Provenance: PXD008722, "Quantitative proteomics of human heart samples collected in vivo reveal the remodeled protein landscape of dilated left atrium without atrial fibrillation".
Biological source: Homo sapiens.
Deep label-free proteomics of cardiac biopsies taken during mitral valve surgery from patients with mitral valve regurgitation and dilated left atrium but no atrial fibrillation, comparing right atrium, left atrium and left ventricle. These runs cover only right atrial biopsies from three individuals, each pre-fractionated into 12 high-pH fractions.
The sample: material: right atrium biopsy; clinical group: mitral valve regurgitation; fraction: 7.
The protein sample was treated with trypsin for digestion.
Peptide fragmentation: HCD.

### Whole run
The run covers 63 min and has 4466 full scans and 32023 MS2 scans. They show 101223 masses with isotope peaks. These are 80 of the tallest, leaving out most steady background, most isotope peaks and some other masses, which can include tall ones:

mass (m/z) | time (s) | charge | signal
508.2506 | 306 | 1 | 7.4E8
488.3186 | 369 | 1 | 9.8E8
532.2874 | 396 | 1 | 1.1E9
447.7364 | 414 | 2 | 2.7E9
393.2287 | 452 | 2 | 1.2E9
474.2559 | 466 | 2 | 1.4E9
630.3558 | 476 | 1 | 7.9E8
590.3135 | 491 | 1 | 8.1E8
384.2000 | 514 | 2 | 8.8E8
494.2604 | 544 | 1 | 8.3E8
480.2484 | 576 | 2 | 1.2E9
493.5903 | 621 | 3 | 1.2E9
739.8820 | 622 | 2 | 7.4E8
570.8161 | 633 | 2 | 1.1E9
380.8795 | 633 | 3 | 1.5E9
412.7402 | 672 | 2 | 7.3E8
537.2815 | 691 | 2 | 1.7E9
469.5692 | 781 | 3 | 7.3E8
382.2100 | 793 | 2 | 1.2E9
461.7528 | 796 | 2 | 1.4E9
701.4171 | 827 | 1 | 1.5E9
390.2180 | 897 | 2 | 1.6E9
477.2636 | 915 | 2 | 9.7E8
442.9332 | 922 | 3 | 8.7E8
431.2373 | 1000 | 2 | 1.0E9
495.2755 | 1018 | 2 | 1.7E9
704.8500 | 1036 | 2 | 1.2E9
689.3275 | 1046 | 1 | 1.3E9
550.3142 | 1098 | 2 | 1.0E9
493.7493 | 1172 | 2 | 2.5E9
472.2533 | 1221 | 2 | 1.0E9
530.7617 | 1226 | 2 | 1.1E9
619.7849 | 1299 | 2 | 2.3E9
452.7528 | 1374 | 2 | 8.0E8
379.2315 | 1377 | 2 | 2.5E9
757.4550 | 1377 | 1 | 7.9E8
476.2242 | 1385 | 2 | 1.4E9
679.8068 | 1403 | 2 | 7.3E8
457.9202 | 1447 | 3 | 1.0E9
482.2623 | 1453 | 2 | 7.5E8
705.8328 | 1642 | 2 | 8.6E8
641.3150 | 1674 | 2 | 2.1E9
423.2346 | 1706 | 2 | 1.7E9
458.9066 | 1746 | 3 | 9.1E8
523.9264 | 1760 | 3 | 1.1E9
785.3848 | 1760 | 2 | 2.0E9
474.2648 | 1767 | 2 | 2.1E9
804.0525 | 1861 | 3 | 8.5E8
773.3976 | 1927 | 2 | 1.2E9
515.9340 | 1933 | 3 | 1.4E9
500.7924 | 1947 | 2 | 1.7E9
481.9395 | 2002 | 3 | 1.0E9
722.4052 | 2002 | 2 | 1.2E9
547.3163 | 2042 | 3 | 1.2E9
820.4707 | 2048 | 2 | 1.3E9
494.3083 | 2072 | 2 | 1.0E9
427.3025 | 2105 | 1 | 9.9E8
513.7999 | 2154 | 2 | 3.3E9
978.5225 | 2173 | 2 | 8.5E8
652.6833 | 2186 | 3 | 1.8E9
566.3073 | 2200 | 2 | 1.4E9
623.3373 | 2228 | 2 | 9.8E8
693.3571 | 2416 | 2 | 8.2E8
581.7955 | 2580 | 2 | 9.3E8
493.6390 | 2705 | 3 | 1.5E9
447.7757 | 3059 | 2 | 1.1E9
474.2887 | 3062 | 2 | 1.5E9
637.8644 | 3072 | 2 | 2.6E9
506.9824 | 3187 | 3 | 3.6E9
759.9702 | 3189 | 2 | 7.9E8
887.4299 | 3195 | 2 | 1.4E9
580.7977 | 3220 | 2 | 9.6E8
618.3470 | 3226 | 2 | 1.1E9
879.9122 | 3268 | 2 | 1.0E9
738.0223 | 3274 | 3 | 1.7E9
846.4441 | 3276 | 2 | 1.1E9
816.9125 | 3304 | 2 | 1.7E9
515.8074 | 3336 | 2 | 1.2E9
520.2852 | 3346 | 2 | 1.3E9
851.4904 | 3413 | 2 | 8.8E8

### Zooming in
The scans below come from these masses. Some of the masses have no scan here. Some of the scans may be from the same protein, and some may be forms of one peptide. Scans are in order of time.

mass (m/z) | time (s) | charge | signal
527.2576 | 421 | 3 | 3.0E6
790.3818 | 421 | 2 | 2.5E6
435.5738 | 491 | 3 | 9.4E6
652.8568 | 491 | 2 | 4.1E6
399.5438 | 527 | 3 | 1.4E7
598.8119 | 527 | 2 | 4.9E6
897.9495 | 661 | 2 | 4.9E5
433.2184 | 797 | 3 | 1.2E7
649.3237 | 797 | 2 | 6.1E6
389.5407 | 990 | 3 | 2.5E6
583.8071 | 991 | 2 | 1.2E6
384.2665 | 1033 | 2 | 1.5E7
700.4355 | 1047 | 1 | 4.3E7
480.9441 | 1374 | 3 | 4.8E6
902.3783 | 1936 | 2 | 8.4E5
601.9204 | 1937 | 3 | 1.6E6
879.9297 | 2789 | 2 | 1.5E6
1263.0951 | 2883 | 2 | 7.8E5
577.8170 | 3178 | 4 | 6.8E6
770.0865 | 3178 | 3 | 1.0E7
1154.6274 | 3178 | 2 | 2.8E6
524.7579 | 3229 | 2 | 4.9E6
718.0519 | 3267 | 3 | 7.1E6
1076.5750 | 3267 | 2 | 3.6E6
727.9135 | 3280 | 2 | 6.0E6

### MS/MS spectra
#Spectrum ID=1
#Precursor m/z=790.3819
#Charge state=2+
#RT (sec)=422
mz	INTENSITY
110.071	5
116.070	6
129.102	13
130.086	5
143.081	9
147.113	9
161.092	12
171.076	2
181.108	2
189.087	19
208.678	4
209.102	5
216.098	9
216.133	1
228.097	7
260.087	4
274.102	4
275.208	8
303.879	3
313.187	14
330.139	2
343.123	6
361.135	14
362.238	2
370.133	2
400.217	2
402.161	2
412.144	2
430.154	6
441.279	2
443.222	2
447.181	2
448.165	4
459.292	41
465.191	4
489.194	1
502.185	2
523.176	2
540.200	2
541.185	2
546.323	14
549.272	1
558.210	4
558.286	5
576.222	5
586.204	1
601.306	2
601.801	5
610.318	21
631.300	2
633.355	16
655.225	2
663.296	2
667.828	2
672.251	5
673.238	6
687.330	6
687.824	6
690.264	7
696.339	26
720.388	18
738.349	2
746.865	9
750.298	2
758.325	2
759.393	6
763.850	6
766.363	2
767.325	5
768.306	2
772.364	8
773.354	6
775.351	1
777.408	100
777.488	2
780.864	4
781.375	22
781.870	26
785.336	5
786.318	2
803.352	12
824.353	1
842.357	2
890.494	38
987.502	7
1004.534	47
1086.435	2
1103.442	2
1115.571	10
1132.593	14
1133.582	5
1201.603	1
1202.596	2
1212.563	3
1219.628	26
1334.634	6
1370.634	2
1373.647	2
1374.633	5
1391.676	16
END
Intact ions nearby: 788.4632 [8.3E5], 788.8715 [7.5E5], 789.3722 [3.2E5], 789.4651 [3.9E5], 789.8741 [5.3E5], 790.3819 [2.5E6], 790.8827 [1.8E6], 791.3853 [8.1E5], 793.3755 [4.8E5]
Best candidate: STGDSQNLGSSSPSKK
Certainty: 99%
Ion assignments:
y8: 777.408
y10: 1004.534
y4: 459.292
y9: 890.494
prec-NH3 2+: 781.870
y12: 1219.628
y14 2+: 696.339
prec-H2O 2+: 781.375
y12 2+: 610.318
b2: 189.087
y7: 720.388
y14: 1391.676
y6: 633.355
y5: 546.323
y11: 1132.593
internal PSK: 313.187
b4: 361.135
y1-H2O: 129.102
a2: 161.092
b8: 803.352
y11-NH3: 1115.571
y15 2+: 746.865
y1: 147.113
internal SQ: 216.098
y2: 275.208
y10-NH3: 987.502
b3-H2O: 228.097
b7: 690.264
y14-NH3 2+: 687.824
y14-H2O 2+: 687.330
y8-H2O: 759.393
b5-H2O: 430.154
b7-NH3: 673.238
b4-H2O: 343.123
y1-NH3: 130.086
y12-NH3 2+: 601.801
b8-H2O: 785.336
b7-H2O: 672.251
b6: 576.222
y11-NH3 2+: 558.286
b5: 448.165
internal TGD: 274.102
b6-H2O: 558.210
internal GDS: 260.087
y12-NH3: 1202.596
b8-NH3: 786.318
y13 2+: 667.828
y3: 362.238
b2-H2O: 171.076
y15-NH3 2+: 738.349
internal SQN: 330.139
y12-H2O 2+: 601.306
internal SQNL: 443.222
internal SPSK: 400.217
y4-H2O: 441.279
b9-H2O: 842.357
internal SK: 216.133
a8: 775.351

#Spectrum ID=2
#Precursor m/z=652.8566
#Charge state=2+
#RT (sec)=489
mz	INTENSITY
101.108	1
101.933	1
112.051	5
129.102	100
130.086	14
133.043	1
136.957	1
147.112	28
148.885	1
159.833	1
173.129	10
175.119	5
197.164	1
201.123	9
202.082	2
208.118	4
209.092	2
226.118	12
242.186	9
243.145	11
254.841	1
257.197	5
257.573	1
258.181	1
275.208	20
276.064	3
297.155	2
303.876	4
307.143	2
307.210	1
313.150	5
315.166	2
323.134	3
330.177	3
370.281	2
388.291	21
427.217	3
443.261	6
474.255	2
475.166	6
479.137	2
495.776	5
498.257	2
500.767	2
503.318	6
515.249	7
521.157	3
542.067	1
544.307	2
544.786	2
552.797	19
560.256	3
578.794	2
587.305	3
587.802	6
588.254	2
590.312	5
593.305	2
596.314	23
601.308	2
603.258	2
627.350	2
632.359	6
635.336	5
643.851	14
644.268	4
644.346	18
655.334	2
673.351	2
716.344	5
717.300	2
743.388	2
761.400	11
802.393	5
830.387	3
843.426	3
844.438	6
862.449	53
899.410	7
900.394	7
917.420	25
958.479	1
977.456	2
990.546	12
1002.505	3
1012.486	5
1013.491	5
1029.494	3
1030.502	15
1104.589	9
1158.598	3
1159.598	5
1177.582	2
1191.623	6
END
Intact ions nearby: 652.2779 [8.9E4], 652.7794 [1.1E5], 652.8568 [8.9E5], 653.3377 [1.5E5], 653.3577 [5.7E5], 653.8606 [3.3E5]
Best candidate: LSNKTEEDIKK
Certainty: 99%
Ion assignments:
y1-H2O: 129.102
y7: 862.449
y1: 147.112
b8: 917.420
y10 2+: 596.314
y3: 388.291
y2: 275.208
y9 2+: 552.797
prec-NH3 2+: 644.346
b9: 1030.502
y1-NH3: 130.086
prec-H2O 2+: 643.851
y8: 990.546
y6: 761.400
internal NK: 243.145
a2: 173.129
internal IK: 242.186
b2: 201.123
y9: 1104.589
b8-H2O: 899.410
b8-NH3: 900.394
y7-H2O: 844.438
y5: 632.359
internal TEED: 475.166
y10: 1191.623
y10-NH3 2+: 587.802
y4: 503.318
b4: 443.261
b7: 802.393
y2-H2O: 257.197
y8 2+: 495.776
b9-H2O 13C: 1013.491
b9-H2O: 1012.486
b10: 1158.598
internal SNK: 330.177
y10-H2O 2+: 587.305
a9: 1002.505
b3: 315.166
b5: 544.307
b3-H2O: 297.155
b6: 673.351
y6-H2O: 743.388
internal SN: 202.082
b6-H2O: 655.334
y3-H2O: 370.281
immonium K: 101.108
y2-NH3: 258.181

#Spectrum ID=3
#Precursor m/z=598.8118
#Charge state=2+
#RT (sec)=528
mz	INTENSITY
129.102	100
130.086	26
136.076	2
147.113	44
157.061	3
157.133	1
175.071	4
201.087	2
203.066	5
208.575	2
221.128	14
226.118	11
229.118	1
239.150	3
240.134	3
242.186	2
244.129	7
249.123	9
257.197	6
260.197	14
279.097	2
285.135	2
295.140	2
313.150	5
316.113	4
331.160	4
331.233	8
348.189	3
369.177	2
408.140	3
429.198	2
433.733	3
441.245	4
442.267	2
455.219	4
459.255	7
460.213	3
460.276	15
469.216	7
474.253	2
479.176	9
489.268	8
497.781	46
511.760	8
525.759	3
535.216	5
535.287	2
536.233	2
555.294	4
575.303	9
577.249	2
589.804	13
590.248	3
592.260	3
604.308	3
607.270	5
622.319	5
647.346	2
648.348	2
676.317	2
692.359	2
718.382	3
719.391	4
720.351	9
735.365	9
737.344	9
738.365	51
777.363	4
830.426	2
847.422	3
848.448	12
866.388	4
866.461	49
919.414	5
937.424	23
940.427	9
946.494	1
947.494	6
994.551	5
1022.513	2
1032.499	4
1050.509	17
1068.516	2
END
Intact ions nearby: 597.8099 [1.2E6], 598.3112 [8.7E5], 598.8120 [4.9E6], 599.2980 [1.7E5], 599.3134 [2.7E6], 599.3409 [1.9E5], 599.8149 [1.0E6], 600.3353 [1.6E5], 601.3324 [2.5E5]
Best candidate: SDKKYDEAIK
Certainty: 99%
Ion assignments:
y1-H2O: 129.102
y6: 738.365
y7: 866.461
y8 2+: 497.781
y1: 147.113
y1-NH3: 130.086
b8: 937.424
b9: 1050.509
y4: 460.276
y2: 260.197
prec-H2O 2+: 589.804
y7-H2O: 848.448
b6: 737.344
y5: 575.303
internal YDEA: 479.176
y6-H2O: 720.351
y3: 331.233
y8-NH3 2+: 489.268
b8 2+: 469.216
internal DK: 244.129
b4: 459.255
internal KK: 257.197
b3-H2O: 313.150
y8: 994.551
b5: 622.319
b2: 203.066
b8-H2O: 919.414
y9 2+: 555.294
b4-H2O: 441.245
internal DEA: 316.113
b9-H2O: 1032.499
b7: 866.388
a2: 175.071
b3: 331.160
y7 2+: 433.733
b8-H2O 2+: 460.213
b5-H2O: 604.308
b9 2+: 525.759
internal YDE: 408.140
internal DKKY: 535.287
internal YD: 279.097
internal DEAI: 429.198
y4-H2O: 442.267
a9: 1022.513
internal KYDE: 536.233
y2-H2O: 242.186
immonium Y: 136.076
b6 2+: 369.177
internal EA: 201.087

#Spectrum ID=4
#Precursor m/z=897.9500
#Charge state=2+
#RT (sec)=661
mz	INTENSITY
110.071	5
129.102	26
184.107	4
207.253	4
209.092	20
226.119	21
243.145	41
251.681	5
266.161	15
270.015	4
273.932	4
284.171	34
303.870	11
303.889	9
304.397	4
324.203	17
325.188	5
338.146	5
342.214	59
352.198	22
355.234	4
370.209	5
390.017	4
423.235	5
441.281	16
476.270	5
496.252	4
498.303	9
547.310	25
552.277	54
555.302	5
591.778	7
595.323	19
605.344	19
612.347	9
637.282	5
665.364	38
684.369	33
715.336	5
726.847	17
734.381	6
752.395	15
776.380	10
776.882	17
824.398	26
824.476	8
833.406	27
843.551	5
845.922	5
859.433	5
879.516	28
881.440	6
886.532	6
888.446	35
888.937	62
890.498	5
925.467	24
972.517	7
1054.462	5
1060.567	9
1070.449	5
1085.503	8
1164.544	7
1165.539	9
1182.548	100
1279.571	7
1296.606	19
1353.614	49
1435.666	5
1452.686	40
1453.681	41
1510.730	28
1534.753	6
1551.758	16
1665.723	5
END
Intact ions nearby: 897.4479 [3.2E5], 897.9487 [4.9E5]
Best candidate: NKVVGNPC(cam)PIC(cam)RDHK as its M+1 isotope
Certainty: 99%
Ion assignments:
y9: 1182.548
prec-NH3 2+: 888.937
b3: 342.214
y11: 1353.614
y12 13C: 1453.681
b2: 243.145
y12: 1452.686
prec-H2O 2+: 888.446
y2: 284.171
b13: 1510.730
y1-H2O: 129.102
b14 2+: 824.398
y7: 925.467
b2-NH3: 226.119
y10: 1296.606
b6-NH3: 595.323
b3-H2O: 324.203
y13 2+ 13C: 776.882
y12 2+: 726.847
y13: 1551.758
b4: 441.281
y2-H2O: 266.161
y13 2+: 776.380
y9-NH3: 1165.539
b6: 612.347
b5: 498.303
y8: 1085.503
y9 2+: 591.778
y10-NH3: 1279.571
y9-H2O: 1164.544
y4: 555.302
internal VVGN: 370.209
immonium H: 110.071
b3-NH3: 325.188
y12-NH3: 1435.666
y5: 715.336

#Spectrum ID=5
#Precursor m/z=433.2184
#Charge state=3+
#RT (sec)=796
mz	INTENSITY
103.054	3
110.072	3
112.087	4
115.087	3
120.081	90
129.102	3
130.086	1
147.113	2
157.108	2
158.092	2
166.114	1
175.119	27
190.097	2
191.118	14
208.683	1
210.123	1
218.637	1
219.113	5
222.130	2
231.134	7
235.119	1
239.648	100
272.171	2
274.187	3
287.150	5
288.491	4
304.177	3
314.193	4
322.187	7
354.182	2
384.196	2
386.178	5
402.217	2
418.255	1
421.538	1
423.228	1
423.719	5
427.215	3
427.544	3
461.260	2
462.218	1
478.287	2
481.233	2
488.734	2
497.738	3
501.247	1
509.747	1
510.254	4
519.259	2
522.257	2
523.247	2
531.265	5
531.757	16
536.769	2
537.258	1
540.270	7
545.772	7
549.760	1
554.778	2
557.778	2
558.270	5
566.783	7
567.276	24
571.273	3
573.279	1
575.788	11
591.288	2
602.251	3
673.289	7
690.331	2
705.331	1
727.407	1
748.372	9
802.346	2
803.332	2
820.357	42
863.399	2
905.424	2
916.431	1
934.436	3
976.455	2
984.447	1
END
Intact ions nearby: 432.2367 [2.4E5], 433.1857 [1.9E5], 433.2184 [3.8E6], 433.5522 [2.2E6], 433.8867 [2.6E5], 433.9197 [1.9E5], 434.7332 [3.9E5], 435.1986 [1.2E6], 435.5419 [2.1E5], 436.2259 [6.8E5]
Best candidate: FATDRNDFRR
Certainty: 99%
Ion assignments:
y3 2+: 239.648
immonium F: 120.081
b7: 820.357
y1: 175.119
y9-NH3 2+: 567.276
y8-NH3 2+: 531.757
a2: 191.118
y9 2+: 575.788
y9-H2O 2+: 566.783
y3-NH3 2+: 231.134
y8 2+: 540.270
b2: 219.113
y8-H2O 2+: 531.265
internal DRN: 386.178
y6-NH3 2+: 423.719
immonium R-NH3: 112.087
y2-NH3: 314.193
prec-NH3 3+: 427.544
internal FR: 304.177
prec-H2O 3+: 427.215
y3: 478.287
y7-NH3 2+: 481.233
b7-NH3: 803.332
y3-NH3: 461.260
y1-H2O: 157.108
b5: 591.288
y1-NH3: 158.092
b7-H2O: 802.346
y5 2+: 354.182
y5-NH3: 690.331
y9 3+: 384.196
b6: 705.331
y6-H2O 2+: 423.228
b5-H2O: 573.279
y2 2+: 166.114

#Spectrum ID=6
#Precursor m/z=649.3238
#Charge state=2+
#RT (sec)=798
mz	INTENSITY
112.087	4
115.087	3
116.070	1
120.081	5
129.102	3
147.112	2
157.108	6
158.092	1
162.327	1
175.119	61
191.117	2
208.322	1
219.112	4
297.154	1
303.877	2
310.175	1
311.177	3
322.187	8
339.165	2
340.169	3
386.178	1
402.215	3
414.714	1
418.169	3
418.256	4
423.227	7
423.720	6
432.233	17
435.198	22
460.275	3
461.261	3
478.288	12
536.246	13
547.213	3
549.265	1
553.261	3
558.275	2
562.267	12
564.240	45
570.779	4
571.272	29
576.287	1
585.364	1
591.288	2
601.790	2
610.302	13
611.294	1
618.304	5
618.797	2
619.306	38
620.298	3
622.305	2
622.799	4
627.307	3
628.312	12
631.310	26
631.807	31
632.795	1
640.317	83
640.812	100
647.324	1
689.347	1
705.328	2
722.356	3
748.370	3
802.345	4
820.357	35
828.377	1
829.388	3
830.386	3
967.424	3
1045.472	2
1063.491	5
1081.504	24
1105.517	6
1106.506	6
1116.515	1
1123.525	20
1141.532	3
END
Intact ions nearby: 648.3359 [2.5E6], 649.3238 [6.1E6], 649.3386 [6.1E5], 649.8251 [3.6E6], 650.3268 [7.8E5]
The same neutral mass as scan 5, in a different charge state and at about the same time. Shared peaks include that scan's b2, b5, b6, b7, y1 and y3.
Best candidate: FATDRNDFRR
Certainty: 99%
Ion assignments:
prec-NH3 2+: 640.812
prec-H2O 2+: 640.317
y1: 175.119
b7: 820.357
b9: 1123.525
y6 2+: 432.233
b9 2+: 562.267
y3: 478.288
y6-H2O 2+: 423.227
y1-H2O: 157.108
b9-NH3: 1106.506
y6-NH3 2+: 423.720
b9-H2O: 1105.517
immonium F: 120.081
immonium R-NH3: 112.087
b7-H2O: 802.345
b2: 219.112
b8: 967.424
y3-NH3: 461.261
b9-H2O 2+: 553.261
y3-H2O: 460.275
b5: 591.288
a2: 191.117
b6: 705.328
y4-NH3: 576.287
y1-NH3: 158.092
y5-H2O: 689.347
internal DRN: 386.178

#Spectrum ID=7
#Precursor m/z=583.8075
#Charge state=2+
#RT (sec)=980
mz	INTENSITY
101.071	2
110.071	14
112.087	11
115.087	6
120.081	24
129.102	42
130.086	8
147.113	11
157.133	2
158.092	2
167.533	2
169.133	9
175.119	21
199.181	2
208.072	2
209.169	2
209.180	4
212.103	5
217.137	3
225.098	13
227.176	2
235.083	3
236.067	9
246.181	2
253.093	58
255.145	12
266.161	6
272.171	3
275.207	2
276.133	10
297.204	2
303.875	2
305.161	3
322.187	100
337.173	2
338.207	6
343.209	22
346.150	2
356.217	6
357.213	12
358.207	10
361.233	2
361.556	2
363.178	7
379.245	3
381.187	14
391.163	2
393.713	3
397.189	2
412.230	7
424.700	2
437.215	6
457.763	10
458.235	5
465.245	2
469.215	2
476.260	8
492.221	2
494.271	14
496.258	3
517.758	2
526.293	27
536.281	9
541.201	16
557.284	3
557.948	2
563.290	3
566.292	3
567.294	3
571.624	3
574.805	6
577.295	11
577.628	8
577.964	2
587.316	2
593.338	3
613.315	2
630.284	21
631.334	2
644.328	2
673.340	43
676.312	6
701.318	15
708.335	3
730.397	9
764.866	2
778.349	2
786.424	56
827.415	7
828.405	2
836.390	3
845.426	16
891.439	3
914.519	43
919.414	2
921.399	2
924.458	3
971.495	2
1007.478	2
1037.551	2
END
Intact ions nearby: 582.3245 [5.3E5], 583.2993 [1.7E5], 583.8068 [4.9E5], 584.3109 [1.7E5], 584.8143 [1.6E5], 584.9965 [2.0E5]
Best candidate: DHKLHVDFR
Certainty: 99%
Ion assignments:
y2: 322.187
b2: 253.093
y6: 786.424
y7: 914.519
y5: 673.340
y8 2+: 526.293
immonium F: 120.081
y1: 175.119
b7: 845.426
immonium H: 110.071
b3: 381.187
b4: 494.271
a2: 225.098
immonium R-NH3: 112.087
y7 2+: 457.763
y4: 536.281
b6: 730.397
b4-H2O: 476.260
b3-H2O: 363.178
b7-H2O: 827.415
internal HK: 266.161
prec-H2O 2+: 574.805
y3: 437.215
internal HKL: 379.245
y2-NH3: 305.161
y6 2+: 393.713
b2-H2O: 235.083
internal LHVD: 465.245
b5-H2O: 613.315
b5: 631.334
y1-NH3: 158.092
b7-NH3: 828.405
y5 2+: 337.173

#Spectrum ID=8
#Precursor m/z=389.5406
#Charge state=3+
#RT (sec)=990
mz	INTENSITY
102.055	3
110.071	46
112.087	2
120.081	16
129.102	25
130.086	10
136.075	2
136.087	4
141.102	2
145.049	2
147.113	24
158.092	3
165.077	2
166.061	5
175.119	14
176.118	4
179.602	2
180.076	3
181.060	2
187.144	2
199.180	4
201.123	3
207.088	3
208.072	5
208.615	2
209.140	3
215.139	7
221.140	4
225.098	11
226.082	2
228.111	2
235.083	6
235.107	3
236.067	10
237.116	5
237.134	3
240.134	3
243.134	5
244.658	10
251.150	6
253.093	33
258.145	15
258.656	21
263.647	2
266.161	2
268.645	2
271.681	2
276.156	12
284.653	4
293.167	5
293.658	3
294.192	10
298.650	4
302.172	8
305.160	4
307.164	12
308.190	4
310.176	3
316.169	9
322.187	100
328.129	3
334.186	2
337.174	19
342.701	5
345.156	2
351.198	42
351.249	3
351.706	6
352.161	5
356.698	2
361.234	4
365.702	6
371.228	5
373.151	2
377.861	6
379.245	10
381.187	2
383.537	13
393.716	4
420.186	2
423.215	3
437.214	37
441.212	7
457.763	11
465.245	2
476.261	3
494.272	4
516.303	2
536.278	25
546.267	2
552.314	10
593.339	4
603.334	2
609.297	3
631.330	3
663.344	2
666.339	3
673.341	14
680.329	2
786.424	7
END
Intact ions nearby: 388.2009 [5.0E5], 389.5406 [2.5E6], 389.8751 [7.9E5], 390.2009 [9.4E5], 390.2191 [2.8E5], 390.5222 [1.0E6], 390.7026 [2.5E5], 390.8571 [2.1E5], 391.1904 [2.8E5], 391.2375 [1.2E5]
Same neutral mass as scan 7, at another charge and at about the same time. Recurring here: that scan's y2, y3, y4, y5, y5 2+, y6, y6 2+ and y7 2+.
Best candidate: DHKLHVDFR
Certainty: 99%
Ion assignments:
y2: 322.187
immonium H: 110.071
y8 3+: 351.198
y3: 437.214
b2: 253.093
y4: 536.278
y5 2+: 337.174
immonium F: 120.081
y1: 175.119
y5: 673.341
prec-H2O 3+: 383.537
b5-H2O 2+: 307.164
a2: 225.098
y7 2+: 457.763
internal HKL: 379.245
b5 2+: 316.169
y6: 786.424
internal LH: 251.150
b6 2+: 365.702
b2-H2O: 235.083
internal HVD: 352.161
y6 2+: 393.716
y2-NH3: 305.160
b4: 494.272
y1-NH3: 158.092
b5: 631.330
internal HV-CO: 209.140
internal HV: 237.134
b7 2+: 423.215
b4-H2O: 476.261
b3: 381.187
immonium R-NH3: 112.087
internal HK: 266.161
y3-NH3: 420.186
a5: 603.334
b6-H2O 2+: 356.698
internal HKLH: 516.303
y4 2+: 268.645
internal LHVD: 465.245

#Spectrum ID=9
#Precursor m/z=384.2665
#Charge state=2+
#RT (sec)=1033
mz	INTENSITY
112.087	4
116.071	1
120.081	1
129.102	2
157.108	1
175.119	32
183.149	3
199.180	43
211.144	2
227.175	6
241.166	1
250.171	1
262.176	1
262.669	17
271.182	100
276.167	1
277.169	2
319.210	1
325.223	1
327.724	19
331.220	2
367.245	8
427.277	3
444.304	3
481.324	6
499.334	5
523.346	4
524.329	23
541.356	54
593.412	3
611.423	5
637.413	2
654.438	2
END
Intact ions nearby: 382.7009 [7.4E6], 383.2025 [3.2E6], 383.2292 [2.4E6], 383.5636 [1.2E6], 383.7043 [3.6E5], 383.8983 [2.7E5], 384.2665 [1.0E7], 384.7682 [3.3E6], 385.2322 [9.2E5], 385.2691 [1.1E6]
Best candidate: none found

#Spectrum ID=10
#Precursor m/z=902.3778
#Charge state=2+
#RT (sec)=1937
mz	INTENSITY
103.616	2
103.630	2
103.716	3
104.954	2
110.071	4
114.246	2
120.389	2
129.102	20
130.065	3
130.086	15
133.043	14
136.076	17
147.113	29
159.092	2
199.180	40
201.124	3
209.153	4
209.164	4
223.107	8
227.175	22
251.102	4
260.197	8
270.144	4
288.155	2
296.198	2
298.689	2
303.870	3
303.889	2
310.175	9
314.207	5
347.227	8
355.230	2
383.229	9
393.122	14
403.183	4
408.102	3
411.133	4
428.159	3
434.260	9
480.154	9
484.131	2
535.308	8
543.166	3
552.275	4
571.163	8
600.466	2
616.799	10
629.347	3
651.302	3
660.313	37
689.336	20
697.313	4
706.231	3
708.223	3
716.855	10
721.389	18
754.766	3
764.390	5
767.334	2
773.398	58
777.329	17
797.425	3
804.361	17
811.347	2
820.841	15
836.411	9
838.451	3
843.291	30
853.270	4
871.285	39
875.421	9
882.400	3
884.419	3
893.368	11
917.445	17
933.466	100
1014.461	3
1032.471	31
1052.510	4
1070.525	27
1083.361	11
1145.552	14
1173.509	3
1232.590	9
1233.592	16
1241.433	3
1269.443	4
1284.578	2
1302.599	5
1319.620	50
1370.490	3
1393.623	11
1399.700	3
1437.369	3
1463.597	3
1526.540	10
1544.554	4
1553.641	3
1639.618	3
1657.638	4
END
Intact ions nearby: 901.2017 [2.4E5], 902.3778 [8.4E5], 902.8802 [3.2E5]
Best candidate: YSC(cam)C(cam)YHPDWTSSIK
Certainty: 99%
Ion assignments:
y8: 933.466
b6: 871.285
a6: 843.291
y1: 147.113
y9: 1070.525
y1-H2O: 129.102
y6: 721.389
y12 2+: 777.329
immonium Y: 136.076
y10: 1233.592
y1-NH3: 130.086
y13 2+: 820.841
immonium C(cam): 133.043
b3-H2O: 393.122
b8: 1083.361
y11: 1393.623
prec-H2O 2+: 893.368
b12-H2O: 1526.540
y7: 836.411
y4: 434.260
b4: 571.163
y2: 260.197
y3: 347.227
a2: 223.107
y5: 535.308
b12: 1544.554
b6-H2O: 853.270
y9-H2O: 1052.510
immonium H: 110.071
b13: 1657.638
b9: 1269.443
b2: 251.102
b3: 411.133
internal SSI-H2O: 270.144
y11 2+: 697.313
internal SI: 201.124
b10: 1370.490
internal SC(cam)C(cam): 408.102
y12: 1553.641
a4: 543.166
b13-H2O: 1639.618
internal C(cam)C(cam)Y: 484.131
internal SSI: 288.155
immonium W: 159.092

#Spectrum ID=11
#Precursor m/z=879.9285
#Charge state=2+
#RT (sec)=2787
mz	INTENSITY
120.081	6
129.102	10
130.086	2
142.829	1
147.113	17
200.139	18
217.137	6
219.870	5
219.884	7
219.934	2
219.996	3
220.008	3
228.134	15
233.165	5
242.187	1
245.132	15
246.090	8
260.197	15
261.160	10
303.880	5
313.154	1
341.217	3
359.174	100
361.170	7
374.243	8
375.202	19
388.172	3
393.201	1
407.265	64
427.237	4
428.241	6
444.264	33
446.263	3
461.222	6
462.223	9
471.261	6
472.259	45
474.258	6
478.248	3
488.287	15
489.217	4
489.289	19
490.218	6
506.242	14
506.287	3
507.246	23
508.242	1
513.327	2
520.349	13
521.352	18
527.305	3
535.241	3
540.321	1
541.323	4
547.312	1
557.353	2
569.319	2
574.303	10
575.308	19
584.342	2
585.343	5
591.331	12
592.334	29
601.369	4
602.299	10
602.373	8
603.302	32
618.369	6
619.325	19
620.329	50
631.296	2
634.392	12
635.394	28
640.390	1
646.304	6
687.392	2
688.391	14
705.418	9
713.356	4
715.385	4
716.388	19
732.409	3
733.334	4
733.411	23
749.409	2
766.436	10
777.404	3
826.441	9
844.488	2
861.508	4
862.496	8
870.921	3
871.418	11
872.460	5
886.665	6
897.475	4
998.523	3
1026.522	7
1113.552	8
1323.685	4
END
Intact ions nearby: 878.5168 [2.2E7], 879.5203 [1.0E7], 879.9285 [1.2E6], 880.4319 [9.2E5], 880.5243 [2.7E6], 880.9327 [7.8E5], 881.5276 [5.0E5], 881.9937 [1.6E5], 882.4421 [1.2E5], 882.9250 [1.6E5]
Best candidate: DRAEGALLAESPLGSSDA
Certainty: 90%
Ion assignments:
prec-NH3 2+: 871.418
b8: 826.441
b11: 1113.552
b10: 1026.522
y7: 646.304
y8: 733.334
b13: 1323.685
b7: 713.356
b9: 897.475
prec-H2O 2+: 870.921
a10: 998.523

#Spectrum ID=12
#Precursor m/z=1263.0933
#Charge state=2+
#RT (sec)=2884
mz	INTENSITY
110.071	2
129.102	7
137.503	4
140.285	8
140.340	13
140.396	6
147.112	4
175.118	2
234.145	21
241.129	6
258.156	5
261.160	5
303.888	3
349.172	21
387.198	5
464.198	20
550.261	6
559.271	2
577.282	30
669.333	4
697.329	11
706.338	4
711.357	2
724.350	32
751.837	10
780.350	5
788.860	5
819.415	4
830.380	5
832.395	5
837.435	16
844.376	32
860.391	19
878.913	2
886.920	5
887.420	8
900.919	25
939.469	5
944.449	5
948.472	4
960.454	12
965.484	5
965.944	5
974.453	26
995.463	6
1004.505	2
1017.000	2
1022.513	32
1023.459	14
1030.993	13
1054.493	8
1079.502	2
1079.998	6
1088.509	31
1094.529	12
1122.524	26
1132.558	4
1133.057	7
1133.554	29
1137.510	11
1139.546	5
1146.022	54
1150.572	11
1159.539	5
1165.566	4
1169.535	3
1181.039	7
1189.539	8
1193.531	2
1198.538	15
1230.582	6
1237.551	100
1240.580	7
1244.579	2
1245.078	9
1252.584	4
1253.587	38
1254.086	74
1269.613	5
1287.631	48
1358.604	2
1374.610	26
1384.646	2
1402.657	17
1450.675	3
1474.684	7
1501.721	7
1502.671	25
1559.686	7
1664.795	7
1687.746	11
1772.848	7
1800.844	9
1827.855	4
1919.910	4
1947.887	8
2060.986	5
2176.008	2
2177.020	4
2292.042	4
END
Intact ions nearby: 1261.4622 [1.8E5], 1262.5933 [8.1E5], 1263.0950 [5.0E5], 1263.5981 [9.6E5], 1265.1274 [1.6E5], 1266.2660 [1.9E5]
Best candidate: TREYFYYVDHQGQLFLDDSK as its M+1 isotope
Certainty: 99%
Ion assignments:
b9: 1237.551
prec-NH3 2+: 1254.086
b18 2+: 1146.022
y11: 1287.631
prec-H2O 2+: 1253.587
y6: 724.350
y9: 1022.513
b13 2+: 844.376
b17 2+: 1088.509
y5: 577.282
y10-NH3: 1133.554
b15 2+: 974.453
b8: 1122.524
b10: 1374.610
b14 2+: 900.919
b11: 1502.671
y2: 234.145
y3: 349.172
y4: 464.198
b6: 860.391
y12: 1402.657
y7: 837.435
b7: 1023.459
b16 2+: 1030.993
a8: 1094.529
b18-NH3 2+: 1137.510
b13: 1687.746
y10: 1150.572
b5: 697.329
b11 2+: 751.837
b14: 1800.844
b19 2+: 1189.539
b15: 1947.887
y13: 1501.721
b12: 1559.686
y14: 1664.795
y1-H2O: 129.102
b4: 550.261
b2-NH3: 241.129
a7: 995.463
b17-NH3 2+: 1079.998
b12 2+: 780.350
y11-H2O: 1269.613
y8: 965.484
internal LF: 261.160
a6: 832.395
b3: 387.198
b2: 258.156
b15-NH3 2+: 965.944
b16: 2060.986
b17 13C: 2177.020
a15: 1919.910
a5: 669.333
y6-H2O: 706.338
y10-H2O: 1132.558
y1: 147.112
y15: 1827.855
y8-NH3: 948.472
y5-H2O: 559.271
b17: 2176.008
immonium H: 110.071
b17-H2O 2+: 1079.502
y9-H2O: 1004.505
y12-H2O: 1384.646

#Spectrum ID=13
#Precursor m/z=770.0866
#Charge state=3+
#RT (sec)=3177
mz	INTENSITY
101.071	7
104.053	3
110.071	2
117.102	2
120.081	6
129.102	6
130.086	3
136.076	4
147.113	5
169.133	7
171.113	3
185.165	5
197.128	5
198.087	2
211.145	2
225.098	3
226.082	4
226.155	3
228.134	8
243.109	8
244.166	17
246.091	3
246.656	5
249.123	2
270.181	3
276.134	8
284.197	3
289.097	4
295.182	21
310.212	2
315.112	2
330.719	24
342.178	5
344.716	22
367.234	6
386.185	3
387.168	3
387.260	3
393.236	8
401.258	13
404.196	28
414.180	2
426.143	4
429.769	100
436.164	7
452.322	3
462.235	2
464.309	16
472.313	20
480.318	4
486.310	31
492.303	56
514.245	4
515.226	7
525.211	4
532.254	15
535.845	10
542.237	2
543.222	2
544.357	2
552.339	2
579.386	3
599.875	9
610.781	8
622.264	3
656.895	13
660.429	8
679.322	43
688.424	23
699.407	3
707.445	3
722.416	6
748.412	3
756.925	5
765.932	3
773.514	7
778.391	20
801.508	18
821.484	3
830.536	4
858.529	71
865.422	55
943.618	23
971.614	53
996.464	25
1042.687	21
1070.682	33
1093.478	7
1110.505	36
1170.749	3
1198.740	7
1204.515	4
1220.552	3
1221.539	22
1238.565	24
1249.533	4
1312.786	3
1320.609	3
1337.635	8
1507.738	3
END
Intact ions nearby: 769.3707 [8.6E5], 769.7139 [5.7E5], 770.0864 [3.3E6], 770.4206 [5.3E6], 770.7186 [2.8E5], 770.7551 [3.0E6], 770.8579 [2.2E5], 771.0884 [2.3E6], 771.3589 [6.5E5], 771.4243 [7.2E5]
Best candidate: RVHVPVLGLVQNMSVFQC(cam)PK
Certainty: 99%
Ion assignments:
b8 2+: 429.769
b8: 858.529
b4: 492.303
y7: 865.422
b9: 971.614
y5: 679.322
y9: 1110.505
b10: 1070.682
b9 2+: 486.310
y3: 404.196
y8: 996.464
y10: 1238.565
b6: 688.424
a9: 943.618
y10-NH3: 1221.539
b6 2+: 344.716
b5 2+: 295.182
a10: 1042.687
y6: 778.391
b7: 801.508
y2: 244.166
a4: 464.309
y4: 532.254
b7 2+: 401.258
b12 2+: 656.895
b10 2+: 535.845
b11 2+: 599.875
internal VQ: 228.134
b3: 393.236
y11: 1337.635
internal QN: 243.109
internal FQ: 276.134
y10-H2O 2+: 610.781
a6: 660.429
b11: 1198.740
internal FQC(cam): 436.164
a7: 773.514
immonium Q: 101.071
y4-NH3: 515.226
y9-NH3: 1093.478
internal VP-CO: 169.133
y1-H2O: 129.102
b13 2+: 722.416
internal PVLG: 367.234
b2-NH3 2+: 120.081
b4 2+: 246.656
y1: 147.113
b14-H2O 2+: 756.925
internal VQN: 342.178
internal VP: 197.128
y4-H2O: 514.245
a8: 830.536
internal QC(cam): 289.097
internal PVLGL: 480.318
y13: 1507.738
y2-H2O: 226.155
internal NM: 246.091
a11: 1170.749
y3-H2O: 386.185
y10-H2O: 1220.552
immonium M: 104.053
internal LG: 171.113
internal PVLGLV: 579.386
y11-NH3: 1320.609
internal LGL: 284.197
b14 2+: 765.932
y3-NH3: 387.168
internal VLG: 270.181
y1-NH3: 130.086
b12: 1312.786
immonium H: 110.071
internal PVL: 310.212
internal SVFQ: 462.235

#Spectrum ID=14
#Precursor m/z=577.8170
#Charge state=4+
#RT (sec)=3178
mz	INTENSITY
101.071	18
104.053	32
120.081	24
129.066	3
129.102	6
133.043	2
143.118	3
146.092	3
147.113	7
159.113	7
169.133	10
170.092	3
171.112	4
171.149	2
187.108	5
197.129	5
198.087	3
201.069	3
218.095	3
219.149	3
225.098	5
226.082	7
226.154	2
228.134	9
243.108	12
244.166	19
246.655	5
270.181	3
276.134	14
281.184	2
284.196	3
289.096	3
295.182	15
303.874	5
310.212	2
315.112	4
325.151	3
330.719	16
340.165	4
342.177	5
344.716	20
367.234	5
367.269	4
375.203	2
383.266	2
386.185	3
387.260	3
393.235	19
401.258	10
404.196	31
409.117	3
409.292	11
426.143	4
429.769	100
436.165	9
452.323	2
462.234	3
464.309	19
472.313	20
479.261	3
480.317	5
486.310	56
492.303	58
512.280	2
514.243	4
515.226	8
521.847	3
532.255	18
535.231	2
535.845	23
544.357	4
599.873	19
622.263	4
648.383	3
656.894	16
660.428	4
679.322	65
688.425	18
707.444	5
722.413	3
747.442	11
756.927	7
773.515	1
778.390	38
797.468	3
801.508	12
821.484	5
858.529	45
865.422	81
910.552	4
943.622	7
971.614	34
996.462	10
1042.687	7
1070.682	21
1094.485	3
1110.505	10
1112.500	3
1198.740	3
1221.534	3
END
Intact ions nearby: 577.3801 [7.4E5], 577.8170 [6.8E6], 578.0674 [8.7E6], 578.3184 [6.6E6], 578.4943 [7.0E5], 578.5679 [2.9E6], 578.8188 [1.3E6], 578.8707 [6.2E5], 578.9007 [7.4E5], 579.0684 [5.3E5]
The same neutral mass as scan 13, at another charge and at about the same time. Shared peaks include that scan's y2, y3, y4, y5, y6, y7, y8 and y9.
Best candidate: RVHVPVLGLVQNMSVFQC(cam)PK
Certainty: 99%
Ion assignments:
b8 2+: 429.769
y7: 865.422
y5: 679.322
b4: 492.303
b9 2+: 486.310
b8: 858.529
y6: 778.390
b9: 971.614
immonium M: 104.053
y3: 404.196
b2-NH3 2+: 120.081
b10 2+: 535.845
b10: 1070.682
b6 2+: 344.716
a4: 464.309
y2: 244.166
b11 2+: 599.873
b3: 393.235
immonium Q: 101.071
y4: 532.255
b6: 688.425
b12 2+: 656.894
b5 2+: 295.182
internal FQ: 276.134
b7: 801.508
internal QN: 243.108
y8: 996.462
b7 2+: 401.258
internal VP-CO: 169.133
y9: 1110.505
internal FQC(cam): 436.165
internal VQ: 228.134
y4-NH3: 515.226
internal SV-CO: 159.113
y1: 147.113
a9: 943.622
a10: 1042.687
b14-H2O 2+: 756.927
y1-H2O: 129.102
internal VP: 197.129
b4 2+: 246.655
internal PVLGL: 480.317
internal VQN: 342.177
internal SV: 187.108
internal PVLG: 367.234
y4-H2O: 514.243
y5 2+: 340.165
a6: 660.428
internal LG: 171.112
b12-NH3 2+: 648.383
b11: 1198.740
internal QC(cam): 289.096
internal LGL: 284.196
y3-H2O: 386.185
internal VLG: 270.181
internal LG-CO: 143.118
b13 2+: 722.413
internal SVFQ: 462.234
y10-NH3: 1221.534
immonium C(cam): 133.043
internal VFQ: 375.203
internal PVL: 310.212
internal VLGL: 383.266
internal VFQC(cam): 535.231
y2-H2O: 226.154
a7: 773.515

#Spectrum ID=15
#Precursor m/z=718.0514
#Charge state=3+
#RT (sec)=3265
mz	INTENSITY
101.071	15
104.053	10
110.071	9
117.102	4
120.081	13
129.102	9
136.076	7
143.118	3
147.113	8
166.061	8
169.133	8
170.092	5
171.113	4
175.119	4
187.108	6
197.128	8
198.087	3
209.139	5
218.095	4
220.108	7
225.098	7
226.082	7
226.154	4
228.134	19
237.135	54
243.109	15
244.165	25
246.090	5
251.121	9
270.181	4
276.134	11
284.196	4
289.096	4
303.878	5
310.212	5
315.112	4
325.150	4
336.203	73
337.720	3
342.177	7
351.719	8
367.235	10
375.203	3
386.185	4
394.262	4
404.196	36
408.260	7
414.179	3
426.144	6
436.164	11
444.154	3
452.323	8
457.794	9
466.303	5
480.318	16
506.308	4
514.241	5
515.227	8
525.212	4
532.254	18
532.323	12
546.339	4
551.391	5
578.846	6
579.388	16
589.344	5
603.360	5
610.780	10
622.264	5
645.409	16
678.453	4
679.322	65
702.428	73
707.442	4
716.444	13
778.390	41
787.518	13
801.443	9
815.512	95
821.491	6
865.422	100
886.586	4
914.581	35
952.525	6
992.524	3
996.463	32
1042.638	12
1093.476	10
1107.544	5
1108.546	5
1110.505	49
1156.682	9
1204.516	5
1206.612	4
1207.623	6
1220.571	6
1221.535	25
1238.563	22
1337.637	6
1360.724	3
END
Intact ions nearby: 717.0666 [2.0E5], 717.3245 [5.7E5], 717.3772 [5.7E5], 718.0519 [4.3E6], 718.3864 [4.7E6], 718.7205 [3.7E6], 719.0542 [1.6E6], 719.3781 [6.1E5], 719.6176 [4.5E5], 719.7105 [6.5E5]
Relative to scan 13, this peptide measures about 156.11 Da lighter. The peaks in common include scan 13's y4, y5, y6, y7, y8, y9, y10 and y11. Moved by the same mass: that scan's b3 to 237.135 (b2 here), b4 to 336.203 (b3 here), b6 to 532.323 (b5 here), b7 to 645.409 (b6 here), b8 to 702.428 (b7 here).
Best candidate: VHVPVLGLVQNMSVFQC(cam)PK
Certainty: 99%
Ion assignments:
y7: 865.422
b8: 815.512
b7: 702.428
b3: 336.203
y5: 679.322
b2: 237.135
y9: 1110.505
y6: 778.390
y3: 404.196
b9: 914.581
y8: 996.463
y10-NH3: 1221.535
y2: 244.165
y10: 1238.563
internal VQ: 228.134
y4: 532.254
internal PVLGLV: 579.388
b6: 645.409
internal PVLGL: 480.318
immonium Q: 101.071
internal QN: 243.109
immonium F: 120.081
a8: 787.518
b5: 532.323
b10: 1042.638
internal FQ: 276.134
internal FQC(cam): 436.164
immonium M: 104.053
internal PVLG: 367.235
y10-H2O 2+: 610.780
y9-NH3: 1093.476
b11: 1156.682
immonium H: 110.071
y1-H2O: 129.102
b9 2+: 457.794
y4-NH3: 515.227
y1: 147.113
internal VP: 197.128
internal VP-CO: 169.133
b7 2+: 351.719
b8 2+: 408.260
internal VQN: 342.177
y11: 1337.637
internal SV: 187.108
b11 2+: 578.846
internal PVL: 310.212
internal NM: 246.090
y4-H2O: 514.241
a2: 209.139
y2-H2O: 226.154
internal VLG: 270.181
y3-H2O: 386.185
internal NM-CO: 218.095
internal QC(cam): 289.096
internal LG: 171.113
internal LGL: 284.196
a9: 886.586
internal LG-CO: 143.118
internal VFQ: 375.203

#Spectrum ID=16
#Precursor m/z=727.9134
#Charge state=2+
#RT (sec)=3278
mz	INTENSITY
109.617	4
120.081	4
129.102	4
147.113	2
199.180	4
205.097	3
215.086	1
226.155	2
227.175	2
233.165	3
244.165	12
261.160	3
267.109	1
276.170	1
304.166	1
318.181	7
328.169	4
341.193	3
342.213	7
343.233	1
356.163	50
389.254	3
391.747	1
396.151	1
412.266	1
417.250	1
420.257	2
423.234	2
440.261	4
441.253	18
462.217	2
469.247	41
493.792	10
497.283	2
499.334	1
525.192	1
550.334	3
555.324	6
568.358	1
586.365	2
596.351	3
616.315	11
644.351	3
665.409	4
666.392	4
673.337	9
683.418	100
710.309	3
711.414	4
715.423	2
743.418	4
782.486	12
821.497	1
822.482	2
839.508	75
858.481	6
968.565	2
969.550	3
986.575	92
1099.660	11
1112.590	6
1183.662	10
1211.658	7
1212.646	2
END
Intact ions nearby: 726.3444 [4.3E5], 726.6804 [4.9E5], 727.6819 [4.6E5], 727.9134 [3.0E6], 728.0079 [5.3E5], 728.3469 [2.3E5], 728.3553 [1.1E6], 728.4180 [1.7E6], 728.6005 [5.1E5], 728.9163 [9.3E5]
Best candidate: C(pyrocam)VLIFGVPSRVPK
Certainty: 70%
Ion assignments:
y6: 683.418
y9: 986.575
y8: 839.508
b3: 356.163
b4: 469.247
a4: 441.253
y7: 782.486
y2: 244.165
b5: 616.315
y10: 1099.660
y9 2+: 493.792
a11: 1183.662
b6: 673.337
b11: 1211.658
internal IFG: 318.181
y6 2+: 342.213
b10: 1112.590
immonium F: 120.081
y6-NH3: 666.392
a3: 328.169
y1-H2O: 129.102
internal LI-CO: 199.180
internal VPSR: 440.261
y6-H2O: 665.409
internal FG: 205.097
internal PSR: 341.193
internal IF-CO: 233.165
y9-NH3: 969.550
y10 2+: 550.334
internal IF: 261.160
y1: 147.113
y2-H2O: 226.155
y8-NH3: 822.482
y5: 586.365
y9-H2O: 968.565
y8 2+: 420.257
internal LI: 227.175
y8-H2O: 821.497
internal FGV: 304.166
y5-H2O: 568.358
y7 2+: 391.747
y4: 499.334
internal IFGV: 417.250
y3: 343.233
a2: 215.086

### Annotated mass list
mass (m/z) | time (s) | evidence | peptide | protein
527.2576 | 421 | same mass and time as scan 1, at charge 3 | STGDSQNLGSSSPSKK | GAS7
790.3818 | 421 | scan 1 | STGDSQNLGSSSPSKK | GAS7
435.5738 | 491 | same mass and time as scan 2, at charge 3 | LSNKTEEDIKK | GAS7
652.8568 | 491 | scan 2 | LSNKTEEDIKK | GAS7
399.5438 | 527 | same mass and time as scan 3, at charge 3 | SDKKYDEAIK | NAA15 (or a close relative)
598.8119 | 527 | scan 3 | SDKKYDEAIK | NAA15 (or a close relative)
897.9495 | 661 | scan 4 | NKVVGNPC(cam)PIC(cam)RDHK as its M+1 isotope | MRPS18B
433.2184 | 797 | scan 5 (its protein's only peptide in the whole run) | FATDRNDFRR | TOMM6 (rests on one peptide)
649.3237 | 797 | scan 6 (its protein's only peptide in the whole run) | FATDRNDFRR | TOMM6 (rests on one peptide)
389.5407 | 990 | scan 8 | DHKLHVDFR | MRPS18B
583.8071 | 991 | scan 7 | DHKLHVDFR | MRPS18B
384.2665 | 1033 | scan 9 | unknown | -
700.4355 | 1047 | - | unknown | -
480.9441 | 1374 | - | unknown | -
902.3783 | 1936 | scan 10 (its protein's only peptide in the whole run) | YSC(cam)C(cam)YHPDWTSSIK | IGSF1 (rests on one peptide)
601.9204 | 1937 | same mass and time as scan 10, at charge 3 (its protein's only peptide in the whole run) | YSC(cam)C(cam)YHPDWTSSIK | IGSF1 (rests on one peptide)
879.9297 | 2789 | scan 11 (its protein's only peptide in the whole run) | DRAEGALLAESPLGSSDA | CLEC14A (rests on one peptide)
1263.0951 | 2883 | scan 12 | TREYFYYVDHQGQLFLDDSK as its M+1 isotope | C8orf82
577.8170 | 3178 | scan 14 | RVHVPVLGLVQNMSVFQC(cam)PK | NUBPL
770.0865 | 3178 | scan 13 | RVHVPVLGLVQNMSVFQC(cam)PK | NUBPL
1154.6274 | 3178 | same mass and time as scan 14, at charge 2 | RVHVPVLGLVQNMSVFQC(cam)PK | NUBPL
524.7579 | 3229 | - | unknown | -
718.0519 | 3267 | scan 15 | VHVPVLGLVQNMSVFQC(cam)PK | NUBPL
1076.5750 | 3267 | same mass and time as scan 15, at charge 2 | VHVPVLGLVQNMSVFQC(cam)PK | NUBPL
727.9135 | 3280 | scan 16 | C(pyrocam)VLIFGVPSRVPK (uncertain) | ALAD, if the peptide is right

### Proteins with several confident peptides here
- Scans 1 and 2: 2 peptides of Growth arrest-specific protein 7 (GAS7, O60861). These scans cover residues 152-167 and 361-371 of its 476 residues.
- Scans 4, 7 and 8: 2 peptides of Small ribosomal subunit protein mS40 (MRPS18B, Q9Y676). These scans cover residues 98-118 of its 258 residues.
- Scans 13, 14 and 15: 2 peptides of Iron-sulfur cluster transfer protein NUBPL (NUBPL, Q8TB37). These scans cover residues 227-246 of its 319 residues.